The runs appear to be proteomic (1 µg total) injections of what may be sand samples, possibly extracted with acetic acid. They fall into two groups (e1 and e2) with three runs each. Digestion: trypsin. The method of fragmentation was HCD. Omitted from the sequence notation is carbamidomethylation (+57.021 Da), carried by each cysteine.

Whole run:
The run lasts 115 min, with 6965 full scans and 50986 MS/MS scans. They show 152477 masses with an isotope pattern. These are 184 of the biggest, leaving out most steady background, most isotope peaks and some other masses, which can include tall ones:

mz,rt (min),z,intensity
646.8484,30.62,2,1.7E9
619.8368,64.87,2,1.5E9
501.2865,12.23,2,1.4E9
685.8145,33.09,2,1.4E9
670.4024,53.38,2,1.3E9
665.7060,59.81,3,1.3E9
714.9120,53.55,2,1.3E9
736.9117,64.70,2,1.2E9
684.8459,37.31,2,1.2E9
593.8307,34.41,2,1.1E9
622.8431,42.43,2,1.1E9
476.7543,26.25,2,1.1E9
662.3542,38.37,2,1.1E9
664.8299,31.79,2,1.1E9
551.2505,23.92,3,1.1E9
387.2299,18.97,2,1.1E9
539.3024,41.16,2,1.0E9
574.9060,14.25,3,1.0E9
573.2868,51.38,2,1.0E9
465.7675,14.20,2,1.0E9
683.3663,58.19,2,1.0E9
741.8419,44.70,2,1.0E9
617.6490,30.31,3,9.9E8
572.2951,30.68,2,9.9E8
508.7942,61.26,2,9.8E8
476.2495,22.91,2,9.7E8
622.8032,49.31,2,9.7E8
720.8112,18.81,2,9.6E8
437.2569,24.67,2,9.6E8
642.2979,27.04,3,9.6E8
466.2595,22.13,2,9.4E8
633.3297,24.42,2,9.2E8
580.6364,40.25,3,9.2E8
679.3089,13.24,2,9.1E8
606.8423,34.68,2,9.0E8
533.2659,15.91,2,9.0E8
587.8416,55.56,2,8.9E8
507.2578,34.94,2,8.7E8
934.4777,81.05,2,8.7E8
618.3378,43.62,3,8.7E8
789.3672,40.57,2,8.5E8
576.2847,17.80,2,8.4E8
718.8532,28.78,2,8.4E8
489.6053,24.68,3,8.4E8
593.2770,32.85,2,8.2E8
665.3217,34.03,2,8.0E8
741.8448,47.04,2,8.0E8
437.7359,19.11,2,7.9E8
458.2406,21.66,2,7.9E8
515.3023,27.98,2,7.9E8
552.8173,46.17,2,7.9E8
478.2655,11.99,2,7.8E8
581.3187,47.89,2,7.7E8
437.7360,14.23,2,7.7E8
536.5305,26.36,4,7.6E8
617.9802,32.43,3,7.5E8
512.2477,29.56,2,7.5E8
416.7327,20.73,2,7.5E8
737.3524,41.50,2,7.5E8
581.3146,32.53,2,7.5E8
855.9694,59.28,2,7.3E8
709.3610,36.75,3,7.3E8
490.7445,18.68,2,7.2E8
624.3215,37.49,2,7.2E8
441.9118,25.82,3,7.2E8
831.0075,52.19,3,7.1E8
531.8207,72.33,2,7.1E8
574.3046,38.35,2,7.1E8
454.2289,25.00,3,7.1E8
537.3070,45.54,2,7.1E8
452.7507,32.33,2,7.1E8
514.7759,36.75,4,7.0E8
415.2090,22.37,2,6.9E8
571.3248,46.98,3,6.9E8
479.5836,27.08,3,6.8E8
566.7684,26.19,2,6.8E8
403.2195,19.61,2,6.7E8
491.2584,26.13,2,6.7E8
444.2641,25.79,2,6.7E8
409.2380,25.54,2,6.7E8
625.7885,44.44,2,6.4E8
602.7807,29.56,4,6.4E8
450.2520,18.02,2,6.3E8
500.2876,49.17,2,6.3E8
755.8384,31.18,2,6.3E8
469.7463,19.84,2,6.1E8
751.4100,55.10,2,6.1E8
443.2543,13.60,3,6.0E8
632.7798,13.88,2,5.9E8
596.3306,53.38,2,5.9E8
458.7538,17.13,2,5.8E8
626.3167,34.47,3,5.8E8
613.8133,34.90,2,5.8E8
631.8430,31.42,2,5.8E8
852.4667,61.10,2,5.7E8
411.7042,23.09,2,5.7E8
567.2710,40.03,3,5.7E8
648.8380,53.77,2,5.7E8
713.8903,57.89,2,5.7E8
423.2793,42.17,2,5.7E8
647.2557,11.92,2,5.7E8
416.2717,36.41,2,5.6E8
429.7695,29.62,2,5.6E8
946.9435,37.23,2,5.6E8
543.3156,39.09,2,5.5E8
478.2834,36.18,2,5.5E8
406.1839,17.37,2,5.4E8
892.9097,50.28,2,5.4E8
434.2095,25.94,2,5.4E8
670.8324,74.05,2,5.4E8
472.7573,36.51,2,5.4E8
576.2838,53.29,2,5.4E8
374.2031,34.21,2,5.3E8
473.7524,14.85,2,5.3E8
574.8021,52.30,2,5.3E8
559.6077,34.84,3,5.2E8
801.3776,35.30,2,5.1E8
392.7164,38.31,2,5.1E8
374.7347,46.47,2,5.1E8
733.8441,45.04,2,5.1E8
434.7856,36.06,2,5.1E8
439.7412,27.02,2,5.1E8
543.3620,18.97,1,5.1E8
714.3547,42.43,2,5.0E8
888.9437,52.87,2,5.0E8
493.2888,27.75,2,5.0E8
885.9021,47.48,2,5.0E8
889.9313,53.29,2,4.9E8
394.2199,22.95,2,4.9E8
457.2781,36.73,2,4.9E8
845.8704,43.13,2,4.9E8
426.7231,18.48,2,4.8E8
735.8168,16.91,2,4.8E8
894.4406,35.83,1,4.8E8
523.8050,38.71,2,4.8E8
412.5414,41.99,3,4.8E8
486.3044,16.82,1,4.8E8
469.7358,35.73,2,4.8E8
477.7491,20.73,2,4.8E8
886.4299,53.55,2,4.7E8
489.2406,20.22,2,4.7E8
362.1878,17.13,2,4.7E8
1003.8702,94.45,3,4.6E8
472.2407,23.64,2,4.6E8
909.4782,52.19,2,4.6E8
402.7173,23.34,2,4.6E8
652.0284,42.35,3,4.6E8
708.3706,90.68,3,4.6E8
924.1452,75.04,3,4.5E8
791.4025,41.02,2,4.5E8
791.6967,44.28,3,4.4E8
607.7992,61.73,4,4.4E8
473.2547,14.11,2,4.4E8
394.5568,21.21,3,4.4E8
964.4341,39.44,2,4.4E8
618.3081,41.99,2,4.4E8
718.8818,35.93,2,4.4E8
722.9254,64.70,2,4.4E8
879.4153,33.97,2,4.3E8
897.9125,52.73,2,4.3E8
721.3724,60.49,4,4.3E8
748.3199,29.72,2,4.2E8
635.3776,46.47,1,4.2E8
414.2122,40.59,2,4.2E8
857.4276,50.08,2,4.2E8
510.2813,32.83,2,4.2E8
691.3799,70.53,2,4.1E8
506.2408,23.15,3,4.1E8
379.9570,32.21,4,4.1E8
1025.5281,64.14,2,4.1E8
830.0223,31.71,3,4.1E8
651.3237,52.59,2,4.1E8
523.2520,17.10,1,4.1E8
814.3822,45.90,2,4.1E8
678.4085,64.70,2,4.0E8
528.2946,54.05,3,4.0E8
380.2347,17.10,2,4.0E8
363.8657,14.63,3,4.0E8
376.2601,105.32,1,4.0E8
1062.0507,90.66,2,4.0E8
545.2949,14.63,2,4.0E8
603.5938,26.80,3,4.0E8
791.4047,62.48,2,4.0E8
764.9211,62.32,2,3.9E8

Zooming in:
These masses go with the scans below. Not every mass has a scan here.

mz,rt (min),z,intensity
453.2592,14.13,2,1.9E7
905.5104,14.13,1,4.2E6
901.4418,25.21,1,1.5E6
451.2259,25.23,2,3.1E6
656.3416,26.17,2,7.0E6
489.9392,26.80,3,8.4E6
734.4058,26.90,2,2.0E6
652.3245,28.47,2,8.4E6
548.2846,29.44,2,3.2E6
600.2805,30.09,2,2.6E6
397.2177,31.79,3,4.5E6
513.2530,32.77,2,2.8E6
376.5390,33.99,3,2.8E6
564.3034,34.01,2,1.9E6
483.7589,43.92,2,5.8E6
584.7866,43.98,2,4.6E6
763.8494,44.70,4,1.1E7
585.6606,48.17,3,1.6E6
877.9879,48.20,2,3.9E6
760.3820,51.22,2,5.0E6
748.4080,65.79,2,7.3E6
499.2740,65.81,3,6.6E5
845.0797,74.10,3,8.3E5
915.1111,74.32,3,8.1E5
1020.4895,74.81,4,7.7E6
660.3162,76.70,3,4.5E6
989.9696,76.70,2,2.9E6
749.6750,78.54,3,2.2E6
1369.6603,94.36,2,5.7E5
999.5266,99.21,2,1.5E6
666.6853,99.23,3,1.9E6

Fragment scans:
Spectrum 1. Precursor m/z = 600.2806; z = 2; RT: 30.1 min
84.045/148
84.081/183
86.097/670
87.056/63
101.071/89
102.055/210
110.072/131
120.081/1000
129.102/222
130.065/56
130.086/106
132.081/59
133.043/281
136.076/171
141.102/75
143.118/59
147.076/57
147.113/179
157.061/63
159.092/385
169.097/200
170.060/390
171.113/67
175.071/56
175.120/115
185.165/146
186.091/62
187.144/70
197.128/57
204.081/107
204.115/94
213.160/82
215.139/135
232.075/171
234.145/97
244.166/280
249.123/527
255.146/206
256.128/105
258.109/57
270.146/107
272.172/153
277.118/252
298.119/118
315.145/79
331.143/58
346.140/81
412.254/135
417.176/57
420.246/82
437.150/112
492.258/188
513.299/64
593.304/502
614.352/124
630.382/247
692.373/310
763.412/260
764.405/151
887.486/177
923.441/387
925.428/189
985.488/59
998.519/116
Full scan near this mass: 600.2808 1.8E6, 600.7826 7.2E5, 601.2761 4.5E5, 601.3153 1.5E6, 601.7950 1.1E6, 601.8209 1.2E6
What it could be:
1) FECAVTGYPR, 0.99
Ion assignments: y1 +R = 175.120, y2 +P = 272.172, y4 +GY = 492.258, y5 +T = 593.304, y6 +V = 692.373, y7 +A = 763.412, y8 +C = 923.441, b2 +FE = 277.118, b3 +C = 437.150, y2-NH3 = 255.146, a2 = 249.123, internal CAV = 331.143, imm. E-H2O = 84.045, imm. E = 102.055, imm. F = 120.081, imm. C(cam) = 133.043, imm. Y = 136.076

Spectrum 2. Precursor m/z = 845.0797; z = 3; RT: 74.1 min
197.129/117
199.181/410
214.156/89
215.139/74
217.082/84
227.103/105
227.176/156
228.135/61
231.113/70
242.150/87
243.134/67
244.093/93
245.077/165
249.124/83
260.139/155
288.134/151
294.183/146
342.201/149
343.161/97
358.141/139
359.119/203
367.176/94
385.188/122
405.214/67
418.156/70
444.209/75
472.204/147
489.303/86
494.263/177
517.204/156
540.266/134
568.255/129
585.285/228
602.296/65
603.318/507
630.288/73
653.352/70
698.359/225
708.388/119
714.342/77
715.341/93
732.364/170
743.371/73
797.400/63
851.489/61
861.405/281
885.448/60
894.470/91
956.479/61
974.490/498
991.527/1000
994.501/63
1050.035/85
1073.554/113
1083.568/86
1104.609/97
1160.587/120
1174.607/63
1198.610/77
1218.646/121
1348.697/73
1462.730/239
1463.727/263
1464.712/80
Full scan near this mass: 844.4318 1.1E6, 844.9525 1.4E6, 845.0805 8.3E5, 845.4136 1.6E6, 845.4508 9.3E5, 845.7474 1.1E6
What it could be:
1) TWNDIIAAASTNDSVLEEPEMVK, 0.99
Ion assignments: y5 = 603.318, y6 +E = 732.364, y7 +E = 861.405, y8 +L = 974.490, y9 +V = 1073.554, y10 +S = 1160.587, b2 +TW = 288.134, b4 +ND = 517.204, b5 +I = 630.288, b6 +I = 743.371, b8 +AA = 885.448, b9 +A = 956.479, y6-H2O = 714.342, y6-NH3 = 715.341, a2 = 260.139, a5 = 602.296, internal NDI = 343.161, internal PEM = 358.141, internal STND = 418.156
Probably mixed in: LIDENLPWTIAEFK, charge 2, m/z 844.95; its peaks: b2 = 227.176, y2 = 294.183, b3 = 342.201, y4 = 494.263, b5 = 585.285, y6 = 708.388, y7 = 894.470, y8 = 991.527, y9 = 1104.609, y10 = 1218.646, y12 = 1462.730

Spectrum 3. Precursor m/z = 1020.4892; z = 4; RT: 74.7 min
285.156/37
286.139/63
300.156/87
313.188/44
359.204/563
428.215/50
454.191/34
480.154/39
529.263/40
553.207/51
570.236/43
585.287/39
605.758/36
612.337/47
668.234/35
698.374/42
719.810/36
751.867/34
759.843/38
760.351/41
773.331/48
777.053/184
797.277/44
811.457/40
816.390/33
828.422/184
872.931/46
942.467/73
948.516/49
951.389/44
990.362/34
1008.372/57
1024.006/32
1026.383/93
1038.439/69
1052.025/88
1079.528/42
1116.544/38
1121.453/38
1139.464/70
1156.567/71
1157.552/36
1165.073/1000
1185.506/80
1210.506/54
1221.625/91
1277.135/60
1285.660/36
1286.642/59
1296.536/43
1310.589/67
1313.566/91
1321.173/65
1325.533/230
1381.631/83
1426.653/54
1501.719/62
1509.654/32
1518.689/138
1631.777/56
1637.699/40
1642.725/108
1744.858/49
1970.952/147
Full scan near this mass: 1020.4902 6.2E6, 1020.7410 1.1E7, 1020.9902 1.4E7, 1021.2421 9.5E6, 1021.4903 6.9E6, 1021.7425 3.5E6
What it could be:
1) STCGFDETGALADIAQIPEGSTILLHACAHNPTGVDPSR, 0.99
Ion assignments: y3 +PSR = 359.204, y8 = 828.422, y9 +N = 942.467, y10 +H = 1079.528, y12 +CA = 1310.589, y13 +A = 1381.631, y14 +H = 1518.689, y14^2+ = 759.843, y15 +L = 1631.777, y15^2+ = 816.390, y16 +L = 1744.858, y16^2+ = 872.931, y20^2+ = 1052.025, y21^2+ +E = 1116.544, y22^2+ +P = 1165.073, y22^3+ = 777.053, y23^2+ +I = 1221.625, y24^2+ +Q = 1285.660, y25^2+ +A = 1321.173, b5 = 553.207, b6 +D = 668.234, b7 +E = 797.277, b10 +TGA = 1026.383, b11 +L = 1139.464, b12 +A = 1210.506, b13 +D = 1325.533, b15 +IA = 1509.654, b16 +Q = 1637.699, y22-NH3^2+ = 1156.567, y24-NH3^2+ = 1277.135, b10-H2O = 1008.372, b11-H2O = 1121.453, internal LAD = 300.156, internal IAQ = 313.188, internal DIAQ = 428.215, internal CGFD = 480.154, internal PEGSTI = 585.287, y14^2+ M+1 = 760.351

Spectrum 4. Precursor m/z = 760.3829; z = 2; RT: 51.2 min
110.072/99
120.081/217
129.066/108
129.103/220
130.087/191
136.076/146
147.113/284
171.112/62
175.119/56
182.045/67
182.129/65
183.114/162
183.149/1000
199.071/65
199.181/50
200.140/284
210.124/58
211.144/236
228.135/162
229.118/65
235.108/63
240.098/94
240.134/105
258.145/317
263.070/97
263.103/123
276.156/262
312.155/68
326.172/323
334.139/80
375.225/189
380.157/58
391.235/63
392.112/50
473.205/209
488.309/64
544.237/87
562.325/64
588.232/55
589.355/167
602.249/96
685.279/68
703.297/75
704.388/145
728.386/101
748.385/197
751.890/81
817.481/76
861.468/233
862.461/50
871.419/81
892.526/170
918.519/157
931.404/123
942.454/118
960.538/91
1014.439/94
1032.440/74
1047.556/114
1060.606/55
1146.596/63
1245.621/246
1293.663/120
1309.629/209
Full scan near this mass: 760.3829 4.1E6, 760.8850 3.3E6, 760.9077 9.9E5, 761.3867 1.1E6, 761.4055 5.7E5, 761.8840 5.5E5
What it could be:
1) PIDM[Oxidation]ETIDTLVEK, 0.99
Ion assignments: y1 +K = 147.113, y2 +E = 276.156, y3 +V = 375.225, y4 +L = 488.309, y5 +T = 589.355, y6 +D = 704.388, y8 +TI = 918.519, y9 +E = 1047.556, y11 +DM[Oxidation] = 1309.629, b2 +PI = 211.144, b3 +D = 326.172, b4 +M[Oxidation] = 473.205, b5 +E = 602.249, b6 +T = 703.297, b8 +ID = 931.404, y1-H2O = 129.103, y1-NH3 = 130.087, y2-H2O = 258.145, y11-CH4SO = 1245.621, b6-H2O = 685.279, b9-H2O = 1014.439, a2 = 183.149, p-CH4SO^2+ = 728.386, internal ID = 229.118, internal DM[Oxidation] = 263.070, internal DM[Oxidation]E = 392.112

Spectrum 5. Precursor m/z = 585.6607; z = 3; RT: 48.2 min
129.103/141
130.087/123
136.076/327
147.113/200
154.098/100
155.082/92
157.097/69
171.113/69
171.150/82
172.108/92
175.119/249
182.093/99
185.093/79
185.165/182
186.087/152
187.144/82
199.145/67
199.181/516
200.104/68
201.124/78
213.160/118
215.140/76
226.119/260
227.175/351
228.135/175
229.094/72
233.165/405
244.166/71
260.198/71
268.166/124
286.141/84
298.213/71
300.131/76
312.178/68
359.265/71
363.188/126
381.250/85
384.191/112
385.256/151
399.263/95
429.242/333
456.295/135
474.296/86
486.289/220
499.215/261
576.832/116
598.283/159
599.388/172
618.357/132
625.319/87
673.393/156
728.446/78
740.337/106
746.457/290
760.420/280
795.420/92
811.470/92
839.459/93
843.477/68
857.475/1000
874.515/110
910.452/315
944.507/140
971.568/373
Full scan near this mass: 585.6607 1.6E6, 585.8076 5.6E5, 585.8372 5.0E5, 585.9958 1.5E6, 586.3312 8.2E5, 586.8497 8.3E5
What it could be:
1) LLATLGGNASPSAQDVLK, 0.99
Ion assignments: y1 +K = 147.113, y2 +L = 260.198, y3 +V = 359.265, y4 +D = 474.296, y6 +AQ = 673.393, y7 +S = 760.420, y8 +P = 857.475, y8^2+ = 429.242, y9 +S = 944.507, b2 +LL = 227.175, b3 +A = 298.213, b4 +T = 399.263, b9 = 811.470, y1-H2O = 129.103, y1-NH3 = 130.087, y8-H2O = 839.459, b4-H2O = 381.250, a2 = 199.181, internal LGG = 228.135, internal GGN = 229.094, internal GGNA = 300.131, internal PSAQ = 384.191, internal PSAQD = 499.215, internal PSAQDV = 598.283

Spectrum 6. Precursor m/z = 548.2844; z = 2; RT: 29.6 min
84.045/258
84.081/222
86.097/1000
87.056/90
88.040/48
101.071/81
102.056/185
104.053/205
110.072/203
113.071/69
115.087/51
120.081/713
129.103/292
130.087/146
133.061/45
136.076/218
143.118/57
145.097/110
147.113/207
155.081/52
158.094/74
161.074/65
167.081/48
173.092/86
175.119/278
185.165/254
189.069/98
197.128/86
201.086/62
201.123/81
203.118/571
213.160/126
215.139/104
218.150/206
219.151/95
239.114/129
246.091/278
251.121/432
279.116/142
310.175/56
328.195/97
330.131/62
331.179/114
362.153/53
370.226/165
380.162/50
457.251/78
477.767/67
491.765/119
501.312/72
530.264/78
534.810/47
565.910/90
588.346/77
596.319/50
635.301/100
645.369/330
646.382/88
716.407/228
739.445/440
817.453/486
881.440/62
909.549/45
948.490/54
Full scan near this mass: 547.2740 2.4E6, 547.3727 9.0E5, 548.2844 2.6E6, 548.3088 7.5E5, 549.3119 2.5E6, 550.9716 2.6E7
What it could be:
1) FMTAGSGGIVR, 0.99
Ion assignments: y1 +R = 175.119, y5 = 501.312, y6 +S = 588.346, y7 +G = 645.369, y8 +A = 716.407, y9 +T = 817.453, y10 +M = 948.490, b2 +FM = 279.116, b3 +T = 380.162, y1-NH3 = 158.094, b3-H2O = 362.153, a2 = 251.121, imm. L/I = 86.097, imm. M = 104.053, imm. F = 120.081

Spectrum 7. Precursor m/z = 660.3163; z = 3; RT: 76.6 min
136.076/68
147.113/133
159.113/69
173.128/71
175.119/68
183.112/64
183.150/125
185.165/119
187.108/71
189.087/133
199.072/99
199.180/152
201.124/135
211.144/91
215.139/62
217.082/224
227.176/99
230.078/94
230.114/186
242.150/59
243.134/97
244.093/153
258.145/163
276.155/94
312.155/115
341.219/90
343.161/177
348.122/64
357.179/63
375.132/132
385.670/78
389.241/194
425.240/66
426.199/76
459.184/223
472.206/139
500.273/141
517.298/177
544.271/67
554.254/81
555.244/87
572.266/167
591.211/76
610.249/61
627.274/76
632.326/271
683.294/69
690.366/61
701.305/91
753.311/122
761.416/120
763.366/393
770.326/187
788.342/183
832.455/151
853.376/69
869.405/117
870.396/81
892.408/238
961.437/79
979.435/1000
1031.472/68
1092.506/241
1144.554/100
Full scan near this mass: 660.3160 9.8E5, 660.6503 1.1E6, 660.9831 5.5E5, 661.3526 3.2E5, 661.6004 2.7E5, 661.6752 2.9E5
What it could be:
1) TQNDLESVISEMDQLEK, 0.99
Ion assignments: y1 +K = 147.113, y2 +E = 276.155, y3 +L = 389.241, y4 +Q = 517.298, y5 +D = 632.326, y6 +M = 763.366, y7 +E = 892.408, y8 +S = 979.435, b2 +TQ = 230.114, b4 +ND = 459.184, b5 +L = 572.266, b6 +E = 701.305, b7 +S = 788.342, y2-H2O = 258.145, y4-NH3 = 500.273, y8-H2O = 961.437, b5-H2O = 554.254, b5-NH3 = 555.244, b6-H2O = 683.294, b7-H2O = 770.326, b8-H2O = 869.405, a5 = 544.271, internal SV-CO = 159.113, internal IS-CO = 173.128, internal IS-H2O = 183.112, internal SV = 187.108, internal ES-CO = 189.087, internal ES-H2O = 199.072, internal IS = 201.124, internal LE-CO = 215.139, internal ES = 217.082, internal ND = 230.078, internal QL = 242.150, internal LE = 243.134, internal DQ = 244.093, internal NDL = 343.161, internal SEM = 348.122, internal DQL = 357.179, internal MDQ = 375.132, internal NDLE = 472.206
Probably mixed in: VDEFKPEDALPIVDQLAANTNTLK, charge 4, m/z 661.10; its peaks: y7 = 761.416, y8 = 832.455, b9 = 1031.472, b10 = 1144.554

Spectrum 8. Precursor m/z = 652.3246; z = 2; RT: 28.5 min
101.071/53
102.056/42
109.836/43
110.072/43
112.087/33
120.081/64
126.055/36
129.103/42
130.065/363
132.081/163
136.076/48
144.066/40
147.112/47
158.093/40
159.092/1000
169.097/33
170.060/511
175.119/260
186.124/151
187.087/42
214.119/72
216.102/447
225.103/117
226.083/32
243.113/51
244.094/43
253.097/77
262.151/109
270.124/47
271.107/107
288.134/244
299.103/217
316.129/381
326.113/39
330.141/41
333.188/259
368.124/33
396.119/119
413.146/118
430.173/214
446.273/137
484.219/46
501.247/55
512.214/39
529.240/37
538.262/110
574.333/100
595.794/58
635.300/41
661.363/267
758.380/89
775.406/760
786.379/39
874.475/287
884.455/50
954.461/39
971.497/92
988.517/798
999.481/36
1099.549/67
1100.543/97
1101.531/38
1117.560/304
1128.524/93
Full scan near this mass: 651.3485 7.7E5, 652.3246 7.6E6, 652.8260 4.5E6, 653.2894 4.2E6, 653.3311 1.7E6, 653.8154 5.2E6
What it could be:
1) WENVNSQIASR, 0.99
Ion assignments: y1 +R = 175.119, y2 +S = 262.151, y3 +A = 333.188, y4 +I = 446.273, y5 +Q = 574.333, y6 +S = 661.363, y7 +N = 775.406, y8 +V = 874.475, y9 +N = 988.517, y10 +E = 1117.560, b2 +WE = 316.129, b3 +N = 430.173, b4 +V = 529.240, y1-NH3 = 158.093, y7-NH3 = 758.380, y9-NH3 = 971.497, y10-H2O = 1099.549, y10-NH3 = 1100.543, b3-NH3 = 413.146, b4-NH3 = 512.214, a2 = 288.134, a4 = 501.247, internal NV-CO = 186.124, internal NV = 214.119, internal EN-H2O = 226.083, internal EN = 244.094, internal NSQ = 330.141, imm. Q = 101.071, imm. E = 102.056, imm. R-NH3 = 112.087, imm. W = 159.092

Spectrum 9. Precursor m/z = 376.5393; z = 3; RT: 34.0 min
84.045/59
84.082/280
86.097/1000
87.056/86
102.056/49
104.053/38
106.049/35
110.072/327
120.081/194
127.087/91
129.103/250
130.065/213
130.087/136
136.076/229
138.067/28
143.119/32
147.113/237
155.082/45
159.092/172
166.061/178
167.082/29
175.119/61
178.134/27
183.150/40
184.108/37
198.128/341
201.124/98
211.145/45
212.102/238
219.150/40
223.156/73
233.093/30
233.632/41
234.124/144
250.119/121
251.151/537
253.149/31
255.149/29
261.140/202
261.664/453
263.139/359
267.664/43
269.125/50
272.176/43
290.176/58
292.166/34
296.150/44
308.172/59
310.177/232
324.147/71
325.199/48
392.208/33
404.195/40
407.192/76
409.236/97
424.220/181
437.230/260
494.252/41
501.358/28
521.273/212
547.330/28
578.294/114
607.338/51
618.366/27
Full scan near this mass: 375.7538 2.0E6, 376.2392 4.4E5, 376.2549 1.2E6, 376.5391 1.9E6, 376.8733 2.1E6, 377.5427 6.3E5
What it could be:
1) IHWLGPNYK, 0.99
Ion assignments: y1 +K = 147.113, y2 +Y = 310.177, y3 +N = 424.220, y4 +P = 521.273, y4^2+ = 261.140, y5 +G = 578.294, b2 +IH = 251.151, b3 +W = 437.230, b5 +LG = 607.338, y1-H2O = 129.103, y1-NH3 = 130.087, y2-H2O = 292.166, y3-NH3 = 407.192, a2 = 223.156, a3 = 409.236, internal GP-CO = 127.087, internal GP = 155.082, internal PN-CO = 184.108, internal PN = 212.102, internal GPN = 269.125, internal HW-CO = 296.150, internal HW = 324.147, internal HWLG = 494.252, imm. K-NH3 = 84.082, imm. L/I = 86.097, imm. N = 87.056, imm. H = 110.072, imm. Y = 136.076, imm. W = 159.092

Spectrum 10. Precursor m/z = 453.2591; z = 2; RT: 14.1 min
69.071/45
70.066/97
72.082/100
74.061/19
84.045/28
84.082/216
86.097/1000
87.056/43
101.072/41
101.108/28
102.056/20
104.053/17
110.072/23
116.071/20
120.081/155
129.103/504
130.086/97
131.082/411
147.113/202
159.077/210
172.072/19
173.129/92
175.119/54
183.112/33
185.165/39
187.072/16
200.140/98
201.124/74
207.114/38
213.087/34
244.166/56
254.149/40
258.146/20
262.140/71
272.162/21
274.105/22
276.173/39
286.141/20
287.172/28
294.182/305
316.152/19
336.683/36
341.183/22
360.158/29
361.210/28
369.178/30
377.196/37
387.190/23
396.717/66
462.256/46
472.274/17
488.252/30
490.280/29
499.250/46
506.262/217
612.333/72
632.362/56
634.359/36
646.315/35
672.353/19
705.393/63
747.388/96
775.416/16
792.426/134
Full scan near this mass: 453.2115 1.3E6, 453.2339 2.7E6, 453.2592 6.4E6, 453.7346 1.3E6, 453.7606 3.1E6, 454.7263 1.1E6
What it could be:
1) ISAKPDFK, 0.99
Ion assignments: y1 +K = 147.113, y2 +F = 294.182, y4 +PD = 506.262, y5 +K = 634.359, y6 +A = 705.393, y7 +S = 792.426, y7^2+ = 396.717, b2 +IS = 201.124, b3 +A = 272.162, b6 +KPD = 612.333, y1-H2O = 129.103, y1-NH3 = 130.086, y2-H2O = 276.173, y4-H2O = 488.252, b2-H2O = 183.112, b3-H2O = 254.149, a2 = 173.129, a3 = 244.166, internal SA-CO = 131.082, internal SA = 159.077, internal AK = 200.140, internal PD = 213.087, internal SAK = 287.172, internal KPD = 341.183, internal PDF = 360.158, imm. P = 70.066, imm. K-NH3 = 84.082, imm. L/I = 86.097, imm. K = 101.108, imm. F = 120.081

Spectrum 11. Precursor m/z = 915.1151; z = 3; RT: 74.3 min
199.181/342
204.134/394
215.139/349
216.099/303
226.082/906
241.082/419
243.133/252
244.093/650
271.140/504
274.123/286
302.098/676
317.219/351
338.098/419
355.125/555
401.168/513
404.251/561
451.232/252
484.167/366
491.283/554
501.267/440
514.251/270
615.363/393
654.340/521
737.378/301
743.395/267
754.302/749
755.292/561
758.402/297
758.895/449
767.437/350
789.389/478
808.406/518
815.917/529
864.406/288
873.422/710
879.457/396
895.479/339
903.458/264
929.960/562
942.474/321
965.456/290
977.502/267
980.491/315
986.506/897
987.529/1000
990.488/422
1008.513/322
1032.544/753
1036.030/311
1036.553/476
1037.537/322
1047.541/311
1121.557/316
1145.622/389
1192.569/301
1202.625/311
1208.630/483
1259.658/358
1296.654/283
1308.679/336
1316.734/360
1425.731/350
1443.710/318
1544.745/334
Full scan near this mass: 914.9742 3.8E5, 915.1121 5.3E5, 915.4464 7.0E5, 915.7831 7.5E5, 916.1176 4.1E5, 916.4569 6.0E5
What it could be:
1) ENEEGNVLLDDGAQNLHQLYSSLGK, 0.99
Ion assignments: y2 +GK = 204.134, y3 +L = 317.219, y4 +S = 404.251, y5 +S = 491.283, y6 +Y = 654.340, y7 +L = 767.437, y8 +Q = 895.479, y9 +H = 1032.544, y10 +L = 1145.622, y11 +N = 1259.658, y14^2+ +GAQ = 758.402, y15^2+ +D = 815.917, y16^2+ +D = 873.422, y17^2+ +L = 929.960, y18^2+ +L = 986.506, y19^2+ +V = 1036.030, y21^2+ +GN = 1121.557, b2 +EN = 244.093, y16-H2O^2+ = 864.406, y18-H2O^2+ = 977.502, b2-H2O = 226.082, b3-H2O = 355.125, b4-H2O = 484.167, b7-H2O = 754.302, b7-NH3 = 755.292, a2 = 216.099, internal GNV = 271.140, internal LDDG = 401.168

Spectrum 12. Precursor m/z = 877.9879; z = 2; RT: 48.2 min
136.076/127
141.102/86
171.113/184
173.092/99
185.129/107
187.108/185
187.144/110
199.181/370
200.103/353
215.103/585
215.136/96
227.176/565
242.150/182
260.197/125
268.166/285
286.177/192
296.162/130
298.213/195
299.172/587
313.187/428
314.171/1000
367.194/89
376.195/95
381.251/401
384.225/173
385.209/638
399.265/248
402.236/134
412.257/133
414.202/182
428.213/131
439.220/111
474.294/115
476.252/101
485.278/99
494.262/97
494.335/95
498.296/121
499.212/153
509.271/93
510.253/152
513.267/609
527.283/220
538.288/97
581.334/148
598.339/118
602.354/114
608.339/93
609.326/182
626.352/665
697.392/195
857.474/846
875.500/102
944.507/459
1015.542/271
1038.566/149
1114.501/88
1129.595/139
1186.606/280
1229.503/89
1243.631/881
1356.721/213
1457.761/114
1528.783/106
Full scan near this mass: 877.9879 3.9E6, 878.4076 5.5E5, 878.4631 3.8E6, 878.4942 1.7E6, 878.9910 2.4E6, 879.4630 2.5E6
Same neutral mass as scan 5, at another charge and at about the same time. The peaks in common include that scan's b2, b3, b4, y2, y4, y8 and y9.
What it could be:
1) LLATLGGNASPSAQDVLK, 0.99
Ion assignments: y2 +LK = 260.197, y4 +DV = 474.294, y5 +Q = 602.354, y8 +PSA = 857.474, y9 +S = 944.507, y10 +A = 1015.542, y11 +N = 1129.595, y12 +G = 1186.606, y13 +G = 1243.631, y14 +L = 1356.721, y15 +T = 1457.761, y16 +A = 1528.783, b2 +LL = 227.176, b3 +A = 298.213, b4 +T = 399.265, b4-H2O = 381.251, b5-H2O = 494.335, a2 = 199.181, internal LAT-H2O = 268.166, internal LAT = 286.177, internal AQDV = 414.202, internal PSAQD = 499.212

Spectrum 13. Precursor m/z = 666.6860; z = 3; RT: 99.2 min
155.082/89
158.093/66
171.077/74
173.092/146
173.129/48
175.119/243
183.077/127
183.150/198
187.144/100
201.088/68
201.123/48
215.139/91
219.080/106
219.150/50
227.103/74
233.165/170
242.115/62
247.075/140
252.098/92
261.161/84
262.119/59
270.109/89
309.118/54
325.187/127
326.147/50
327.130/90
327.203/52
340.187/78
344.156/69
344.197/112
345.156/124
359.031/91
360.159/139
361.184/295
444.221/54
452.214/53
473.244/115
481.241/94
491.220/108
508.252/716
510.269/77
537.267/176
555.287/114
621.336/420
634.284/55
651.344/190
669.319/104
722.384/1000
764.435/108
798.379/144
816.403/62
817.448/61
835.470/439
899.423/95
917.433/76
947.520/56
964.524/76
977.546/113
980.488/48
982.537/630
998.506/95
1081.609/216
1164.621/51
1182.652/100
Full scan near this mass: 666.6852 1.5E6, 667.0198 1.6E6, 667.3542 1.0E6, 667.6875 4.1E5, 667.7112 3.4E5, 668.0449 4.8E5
What it could be:
1) EASGPINFTVFLTLFGER, 0.99
Ion assignments: y1 +R = 175.119, y3 +GE = 361.184, y4 +F = 508.252, y5 +L = 621.336, y6 +T = 722.384, y7 +L = 835.470, y8 +F = 982.537, y9 +V = 1081.609, y10 +T = 1182.652, b2 +EA = 201.088, b7 = 669.319, b9 +FT = 917.433, y1-NH3 = 158.093, y3-NH3 = 344.156, y4-NH3 = 491.220, y8-H2O = 964.524, b2-H2O = 183.077, b3-H2O = 270.109, b4-H2O = 327.130, b6-H2O = 537.267, b8-H2O = 798.379, b9-H2O = 899.423, b10-H2O = 998.506, a2 = 173.092, internal GP = 155.082, internal TV-CO = 173.129, internal LT-CO = 187.144, internal TV = 201.123, internal LT = 215.139, internal FL-CO = 233.165, internal SGP = 242.115, internal FL = 261.161, internal NF = 262.119, internal PIN = 325.187

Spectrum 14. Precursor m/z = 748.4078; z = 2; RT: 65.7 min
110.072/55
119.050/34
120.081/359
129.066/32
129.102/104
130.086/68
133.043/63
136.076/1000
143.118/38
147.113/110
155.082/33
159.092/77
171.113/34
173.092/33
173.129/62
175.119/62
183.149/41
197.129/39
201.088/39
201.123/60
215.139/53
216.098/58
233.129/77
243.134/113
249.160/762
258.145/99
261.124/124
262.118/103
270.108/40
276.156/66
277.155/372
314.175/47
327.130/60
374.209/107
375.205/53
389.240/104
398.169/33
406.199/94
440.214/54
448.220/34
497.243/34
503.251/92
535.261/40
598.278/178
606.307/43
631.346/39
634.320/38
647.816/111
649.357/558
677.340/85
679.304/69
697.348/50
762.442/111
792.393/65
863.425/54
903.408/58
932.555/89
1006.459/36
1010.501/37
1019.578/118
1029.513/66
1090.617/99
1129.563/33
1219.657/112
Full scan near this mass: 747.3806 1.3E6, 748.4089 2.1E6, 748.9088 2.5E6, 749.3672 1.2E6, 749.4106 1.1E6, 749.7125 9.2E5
What it could be:
1) YLEASGLLPYLEK, 0.99
Ion assignments: y1 +K = 147.113, y2 +E = 276.156, y3 +L = 389.240, y5 +PY = 649.357, y6 +L = 762.442, y9 +SGL = 1019.578, y10 +A = 1090.617, y11 +E = 1219.657, b2 +YL = 277.155, b3 +E = 406.199, y1-H2O = 129.102, y1-NH3 = 130.086, y2-H2O = 258.145, y5-H2O = 631.346, a2 = 249.160, internal GL-CO = 143.118, internal GL = 171.113, internal EA-CO = 173.092, internal EA = 201.088, internal LE-CO = 215.139, internal ASG = 216.098, internal PY-CO = 233.129, internal LE = 243.134, internal PY = 261.124, internal LPY = 374.209, internal PYLE = 503.251, imm. Y = 136.076

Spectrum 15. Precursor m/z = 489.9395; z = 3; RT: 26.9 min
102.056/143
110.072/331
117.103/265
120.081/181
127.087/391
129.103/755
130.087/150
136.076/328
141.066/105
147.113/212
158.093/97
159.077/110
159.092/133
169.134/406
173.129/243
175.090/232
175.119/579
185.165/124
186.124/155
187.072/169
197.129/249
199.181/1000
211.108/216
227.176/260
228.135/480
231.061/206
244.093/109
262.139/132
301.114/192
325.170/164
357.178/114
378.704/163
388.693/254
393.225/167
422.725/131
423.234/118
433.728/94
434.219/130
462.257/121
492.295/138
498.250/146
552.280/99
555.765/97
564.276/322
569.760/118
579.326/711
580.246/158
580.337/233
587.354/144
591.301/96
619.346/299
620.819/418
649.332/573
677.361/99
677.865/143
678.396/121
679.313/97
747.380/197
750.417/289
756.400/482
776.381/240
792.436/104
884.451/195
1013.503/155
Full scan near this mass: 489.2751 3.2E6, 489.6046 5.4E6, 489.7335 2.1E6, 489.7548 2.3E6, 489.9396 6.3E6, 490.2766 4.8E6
What it could be:
1) IKPVEGPGVESLDK, 0.90
2) IILNEQHETTIR via the M+1 peak, 0.05
Different peptides fit this precursor.
Ion assignments, taking the likeliest candidate: y1 +K = 147.113, y2 +D = 262.139, y4 +SL = 462.257, y5 +E = 591.301, y7 +GV = 747.380, y8^2+ +P = 422.725, y13^2+ = 677.865, y1-H2O = 129.103, y1-NH3 = 130.087, imm. E = 102.056

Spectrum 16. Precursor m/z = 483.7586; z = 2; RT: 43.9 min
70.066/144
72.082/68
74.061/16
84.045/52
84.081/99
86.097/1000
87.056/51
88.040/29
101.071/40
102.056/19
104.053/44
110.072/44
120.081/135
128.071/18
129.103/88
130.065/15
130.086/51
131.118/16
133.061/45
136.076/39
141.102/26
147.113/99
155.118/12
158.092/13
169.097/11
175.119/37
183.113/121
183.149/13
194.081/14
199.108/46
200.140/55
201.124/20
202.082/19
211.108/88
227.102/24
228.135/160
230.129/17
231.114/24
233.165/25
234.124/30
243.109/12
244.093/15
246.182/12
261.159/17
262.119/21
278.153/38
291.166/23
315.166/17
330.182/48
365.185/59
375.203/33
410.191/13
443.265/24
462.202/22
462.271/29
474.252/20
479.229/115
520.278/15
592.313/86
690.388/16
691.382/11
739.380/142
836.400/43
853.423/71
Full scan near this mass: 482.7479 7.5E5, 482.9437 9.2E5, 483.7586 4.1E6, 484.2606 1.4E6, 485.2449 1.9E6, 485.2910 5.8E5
What it could be:
1) LNFLNSMK, 0.99
Ion assignments: y1 +K = 147.113, y2 +M = 278.153, y3 +S = 365.185, y4 +N = 479.229, y5 +L = 592.313, y6 +F = 739.380, y7 +N = 853.423, b2 +LN = 228.135, b3 +F = 375.203, y1-H2O = 129.103, y1-NH3 = 130.086, y4-NH3 = 462.202, y4-H2O^2+ = 231.114, y7-NH3 = 836.400, b2-NH3 = 211.108, a2 = 200.140, internal NS = 202.082, internal FL-CO = 233.165, internal NF-CO = 234.124, internal FL = 261.159, internal NF = 262.119, internal LNS = 315.166, imm. K-NH3 = 84.081, imm. L/I = 86.097, imm. N = 87.056, imm. M = 104.053, imm. F = 120.081

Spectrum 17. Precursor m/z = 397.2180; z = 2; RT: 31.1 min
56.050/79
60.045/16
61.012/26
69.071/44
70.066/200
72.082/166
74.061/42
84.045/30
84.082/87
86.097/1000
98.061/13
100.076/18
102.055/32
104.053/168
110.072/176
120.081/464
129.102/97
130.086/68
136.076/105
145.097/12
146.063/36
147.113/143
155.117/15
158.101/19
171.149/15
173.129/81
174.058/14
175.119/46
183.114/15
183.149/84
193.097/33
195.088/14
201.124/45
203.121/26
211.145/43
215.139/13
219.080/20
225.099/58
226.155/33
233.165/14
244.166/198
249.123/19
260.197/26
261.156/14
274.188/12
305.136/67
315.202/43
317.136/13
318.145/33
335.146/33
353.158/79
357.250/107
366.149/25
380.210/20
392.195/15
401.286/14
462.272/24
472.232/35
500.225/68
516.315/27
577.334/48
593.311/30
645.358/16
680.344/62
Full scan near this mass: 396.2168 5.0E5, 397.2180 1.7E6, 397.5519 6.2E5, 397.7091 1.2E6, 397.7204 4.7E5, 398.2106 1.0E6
What it could be:
1) LSMFAPK, 0.99
Ion assignments: y1 +K = 147.113, y2 +P = 244.166, y3 +A = 315.202, y4 +F = 462.272, y5 +M = 593.311, y6 +S = 680.344, b2 +LS = 201.124, y1-H2O = 129.102, y1-NH3 = 130.086, y2-H2O = 226.155, b2-H2O = 183.114, a2 = 173.129, internal SM = 219.080, internal SMF = 366.149, imm. S = 60.045, imm. P = 70.066, imm. K-NH3 = 84.082, imm. L/I = 86.097, imm. M = 104.053, imm. F = 120.081
Probably mixed in: HSQFIGYPIK, charge 3, m/z 397.22; its peaks: b2 = 225.099, y2 = 260.197, b3 = 353.158, y3 = 357.250, b4 = 500.225, y5 = 577.334

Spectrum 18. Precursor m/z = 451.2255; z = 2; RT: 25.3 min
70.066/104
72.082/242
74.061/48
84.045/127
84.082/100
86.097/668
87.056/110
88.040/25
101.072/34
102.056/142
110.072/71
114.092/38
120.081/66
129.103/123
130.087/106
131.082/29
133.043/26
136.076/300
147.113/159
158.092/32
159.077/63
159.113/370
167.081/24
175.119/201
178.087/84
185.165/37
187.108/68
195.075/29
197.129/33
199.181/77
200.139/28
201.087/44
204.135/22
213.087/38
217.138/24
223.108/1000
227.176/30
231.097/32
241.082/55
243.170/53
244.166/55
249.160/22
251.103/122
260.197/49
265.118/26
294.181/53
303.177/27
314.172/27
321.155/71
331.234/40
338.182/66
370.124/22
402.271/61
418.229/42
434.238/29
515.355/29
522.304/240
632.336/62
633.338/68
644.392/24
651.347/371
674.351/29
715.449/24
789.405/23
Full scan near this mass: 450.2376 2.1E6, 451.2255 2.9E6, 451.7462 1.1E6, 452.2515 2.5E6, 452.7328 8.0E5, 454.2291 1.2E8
What it could be:
1) SYEALYR, 0.95
Ion assignments: y1 +R = 175.119, y2 +Y = 338.182, y4 +AL = 522.304, y5 +E = 651.347, b2 +SY = 251.103, y1-NH3 = 158.092, y2-NH3 = 321.155, y3-NH3 = 434.238, y5-H2O = 633.338, a2 = 223.108, internal EA = 201.087, internal EAL = 314.172, imm. E-H2O = 84.045, imm. L/I = 86.097, imm. E = 102.056, imm. Y = 136.076

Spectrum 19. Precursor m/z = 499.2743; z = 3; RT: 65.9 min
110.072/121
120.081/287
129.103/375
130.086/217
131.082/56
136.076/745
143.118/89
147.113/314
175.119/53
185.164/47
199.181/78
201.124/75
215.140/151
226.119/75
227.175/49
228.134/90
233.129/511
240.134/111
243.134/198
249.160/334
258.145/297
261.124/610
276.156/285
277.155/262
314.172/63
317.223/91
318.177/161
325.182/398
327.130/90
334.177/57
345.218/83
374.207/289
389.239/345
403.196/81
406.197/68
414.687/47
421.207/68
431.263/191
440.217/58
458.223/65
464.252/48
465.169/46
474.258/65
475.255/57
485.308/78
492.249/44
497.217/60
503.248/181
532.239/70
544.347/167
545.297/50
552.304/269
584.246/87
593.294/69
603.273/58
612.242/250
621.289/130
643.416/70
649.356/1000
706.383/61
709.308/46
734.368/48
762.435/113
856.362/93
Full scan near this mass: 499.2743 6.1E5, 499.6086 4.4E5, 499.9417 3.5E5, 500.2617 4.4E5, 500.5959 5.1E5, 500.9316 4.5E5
The same neutral mass as scan 14, in a different charge state and at about the same time. Shared peaks include scan 14's b2, b3, y1, y2, y3, y5 and y6.
What it could be:
1) YLEASGLLPYLEK, 0.99
Ion assignments: y1 +K = 147.113, y2 +E = 276.156, y3 +L = 389.239, y4 +Y = 552.304, y5 +P = 649.356, y5^2+ = 325.182, y6 +L = 762.435, b2 +YL = 277.155, b3 +E = 406.197, b6 +ASG = 621.289, b7 +L = 734.368, y1-H2O = 129.103, y1-NH3 = 130.086, y2-H2O = 258.145, b6-H2O = 603.273, a2 = 249.160, a6 = 593.294, a7 = 706.383, internal LL-CO = 199.181, internal LE-CO = 215.140, internal LL = 227.175, internal PY-CO = 233.129, internal LE = 243.134, internal PY = 261.124, internal LEA = 314.172, internal LPY = 374.207, internal PYLE = 503.248, imm. Y = 136.076

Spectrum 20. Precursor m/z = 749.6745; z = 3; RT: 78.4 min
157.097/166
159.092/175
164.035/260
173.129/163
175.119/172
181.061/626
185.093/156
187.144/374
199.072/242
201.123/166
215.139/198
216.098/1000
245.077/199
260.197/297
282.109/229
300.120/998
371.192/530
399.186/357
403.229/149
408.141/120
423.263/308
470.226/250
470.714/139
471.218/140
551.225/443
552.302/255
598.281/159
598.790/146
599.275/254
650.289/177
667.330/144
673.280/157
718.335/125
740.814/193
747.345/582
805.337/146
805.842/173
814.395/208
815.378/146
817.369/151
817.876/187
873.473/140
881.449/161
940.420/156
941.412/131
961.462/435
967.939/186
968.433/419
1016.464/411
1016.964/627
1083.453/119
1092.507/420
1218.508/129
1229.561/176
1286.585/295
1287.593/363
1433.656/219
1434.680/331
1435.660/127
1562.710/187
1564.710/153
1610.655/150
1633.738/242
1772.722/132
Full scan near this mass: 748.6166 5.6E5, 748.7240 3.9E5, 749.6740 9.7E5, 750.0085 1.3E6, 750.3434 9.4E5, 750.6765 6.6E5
What it could be:
1) SQPSDVAEFGHMFFDEYLK, 0.99
Ion assignments: y2 +LK = 260.197, y3 +Y = 423.263, y4 +E = 552.302, y5 +D = 667.330, y6 +F = 814.395, y7 +F = 961.462, y8 +M = 1092.507, y9 +H = 1229.561, y10 +G = 1286.585, y11 +F = 1433.656, y12 +E = 1562.710, y13 +A = 1633.738, y13^2+ = 817.369, y16^2+ +SDV = 967.939, y17^2+ +P = 1016.464, b2 +SQ = 216.098, y6-NH3^2+ = 399.186, b2-NH3 = 199.072, internal PSD-H2O = 282.109, internal PSD = 300.120, internal DEY = 408.141, internal PSDVA = 470.226, y13^2+ M+1 = 817.876, y16^2+ M+1 = 968.433, y17^2+ M+1 = 1016.964, y10 M+1 = 1287.593

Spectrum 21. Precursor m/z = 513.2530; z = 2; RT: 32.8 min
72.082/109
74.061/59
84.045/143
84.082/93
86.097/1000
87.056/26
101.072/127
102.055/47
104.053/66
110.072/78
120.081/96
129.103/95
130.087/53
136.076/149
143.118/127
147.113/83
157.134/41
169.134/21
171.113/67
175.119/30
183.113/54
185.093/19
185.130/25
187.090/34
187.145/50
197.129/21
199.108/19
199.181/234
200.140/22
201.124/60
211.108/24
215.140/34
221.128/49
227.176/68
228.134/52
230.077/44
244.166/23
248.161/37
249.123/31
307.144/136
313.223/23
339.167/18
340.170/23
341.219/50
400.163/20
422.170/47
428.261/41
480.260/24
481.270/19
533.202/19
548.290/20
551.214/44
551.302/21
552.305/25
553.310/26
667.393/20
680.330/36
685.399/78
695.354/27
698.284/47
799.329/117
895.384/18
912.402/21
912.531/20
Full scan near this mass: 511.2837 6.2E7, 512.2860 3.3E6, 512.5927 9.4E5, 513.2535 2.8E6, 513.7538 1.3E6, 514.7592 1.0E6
What it could be:
1) ILTFEDCK, 0.99
Ion assignments: y1 +K = 147.113, y2 +C = 307.144, y3 +D = 422.170, y4 +E = 551.214, y5 +F = 698.284, y6 +T = 799.329, b2 +IL = 227.176, y1-H2O = 129.103, y1-NH3 = 130.087, y4-H2O = 533.202, y7-NH3 = 895.384, a2 = 199.181, internal LT-CO = 187.145, internal LT-H2O = 197.129, internal LT = 215.140, internal TF-CO = 221.128, internal TF = 249.123, imm. T = 74.061, imm. E-H2O = 84.045, imm. K-NH3 = 84.082, imm. L/I = 86.097, imm. E = 102.055, imm. F = 120.081

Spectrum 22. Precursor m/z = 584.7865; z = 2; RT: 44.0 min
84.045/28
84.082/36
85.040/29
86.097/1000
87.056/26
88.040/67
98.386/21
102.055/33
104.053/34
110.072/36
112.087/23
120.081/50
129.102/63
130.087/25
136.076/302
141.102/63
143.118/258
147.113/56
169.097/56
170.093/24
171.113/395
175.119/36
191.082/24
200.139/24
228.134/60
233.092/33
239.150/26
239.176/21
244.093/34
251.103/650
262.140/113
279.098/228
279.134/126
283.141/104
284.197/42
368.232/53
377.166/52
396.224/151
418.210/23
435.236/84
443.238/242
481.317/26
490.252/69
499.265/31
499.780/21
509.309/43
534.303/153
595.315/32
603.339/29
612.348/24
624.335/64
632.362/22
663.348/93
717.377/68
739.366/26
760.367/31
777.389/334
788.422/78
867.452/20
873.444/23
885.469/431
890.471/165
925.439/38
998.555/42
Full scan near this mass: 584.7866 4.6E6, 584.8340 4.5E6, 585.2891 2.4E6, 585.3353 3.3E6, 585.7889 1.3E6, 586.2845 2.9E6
What it could be:
1) DYLNEVRPY, 0.99
Ion assignments: y2 +PY = 279.134, y3 +R = 435.236, y4 +V = 534.303, y5 +E = 663.348, y6 +N = 777.389, y7 +L = 890.471, b2 +DY = 279.098, y3-NH3 = 418.210, y6-NH3 = 760.367, y7-NH3 = 873.444, a1 = 88.040, a2 = 251.103, internal LN-CO = 200.139, internal LN = 228.134, internal NE = 244.093, internal NEVR = 499.265, imm. E-H2O = 84.045, imm. L/I = 86.097, imm. N = 87.056, imm. E = 102.055, imm. R-NH3 = 112.087, imm. Y = 136.076

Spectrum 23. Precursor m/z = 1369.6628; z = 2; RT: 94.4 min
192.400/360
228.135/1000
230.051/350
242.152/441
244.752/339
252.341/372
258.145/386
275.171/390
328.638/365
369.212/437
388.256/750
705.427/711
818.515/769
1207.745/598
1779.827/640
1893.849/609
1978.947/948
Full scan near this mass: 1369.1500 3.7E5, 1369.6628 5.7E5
What it could be:
1) VQLTDSDPDDDDELCTVIFAVLQK via the M+2 peak, 0.60
Ion assignments: y2 +QK = 275.171, y3 +L = 388.256, y6 +FAV = 705.427, y7 +I = 818.515, b2 +VQ = 228.135, y2-NH3 = 258.145, internal QL = 242.152

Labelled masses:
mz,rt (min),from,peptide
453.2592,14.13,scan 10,ISAKPDFK
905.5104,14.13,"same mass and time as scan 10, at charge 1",ISAKPDFK
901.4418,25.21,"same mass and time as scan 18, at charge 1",SYEALYR
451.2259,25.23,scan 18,SYEALYR
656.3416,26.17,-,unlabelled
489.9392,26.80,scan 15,IKPVEGPGVESLDK
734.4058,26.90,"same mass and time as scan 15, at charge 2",IKPVEGPGVESLDK
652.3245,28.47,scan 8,WENVNSQIASR
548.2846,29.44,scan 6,FMTAGSGGIVR
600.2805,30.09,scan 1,FECAVTGYPR
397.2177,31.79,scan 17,LSMFAPK
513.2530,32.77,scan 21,ILTFEDCK
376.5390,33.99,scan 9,IHWLGPNYK
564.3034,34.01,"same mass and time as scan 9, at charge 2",IHWLGPNYK
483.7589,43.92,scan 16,LNFLNSMK
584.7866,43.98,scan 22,DYLNEVRPY
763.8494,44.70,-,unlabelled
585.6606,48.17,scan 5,LLATLGGNASPSAQDVLK
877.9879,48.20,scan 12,LLATLGGNASPSAQDVLK
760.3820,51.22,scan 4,PIDM[Oxidation]ETIDTLVEK
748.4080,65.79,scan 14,YLEASGLLPYLEK
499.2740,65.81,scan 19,YLEASGLLPYLEK
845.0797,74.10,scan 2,TWNDIIAAASTNDSVLEEPEMVK
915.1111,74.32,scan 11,ENEEGNVLLDDGAQNLHQLYSSLGK
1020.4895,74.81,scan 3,STCGFDETGALADIAQIPEGSTILLHACAHNPTGVDPSR
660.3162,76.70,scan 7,TQNDLESVISEMDQLEK
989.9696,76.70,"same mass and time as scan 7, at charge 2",TQNDLESVISEMDQLEK
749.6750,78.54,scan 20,SQPSDVAEFGHMFFDEYLK
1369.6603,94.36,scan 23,VQLTDSDPDDDDELCTVIFAVLQK via the M+2 peak (uncertain)
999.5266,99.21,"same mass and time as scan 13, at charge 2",EASGPINFTVFLTLFGER
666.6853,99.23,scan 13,EASGPINFTVFLTLFGER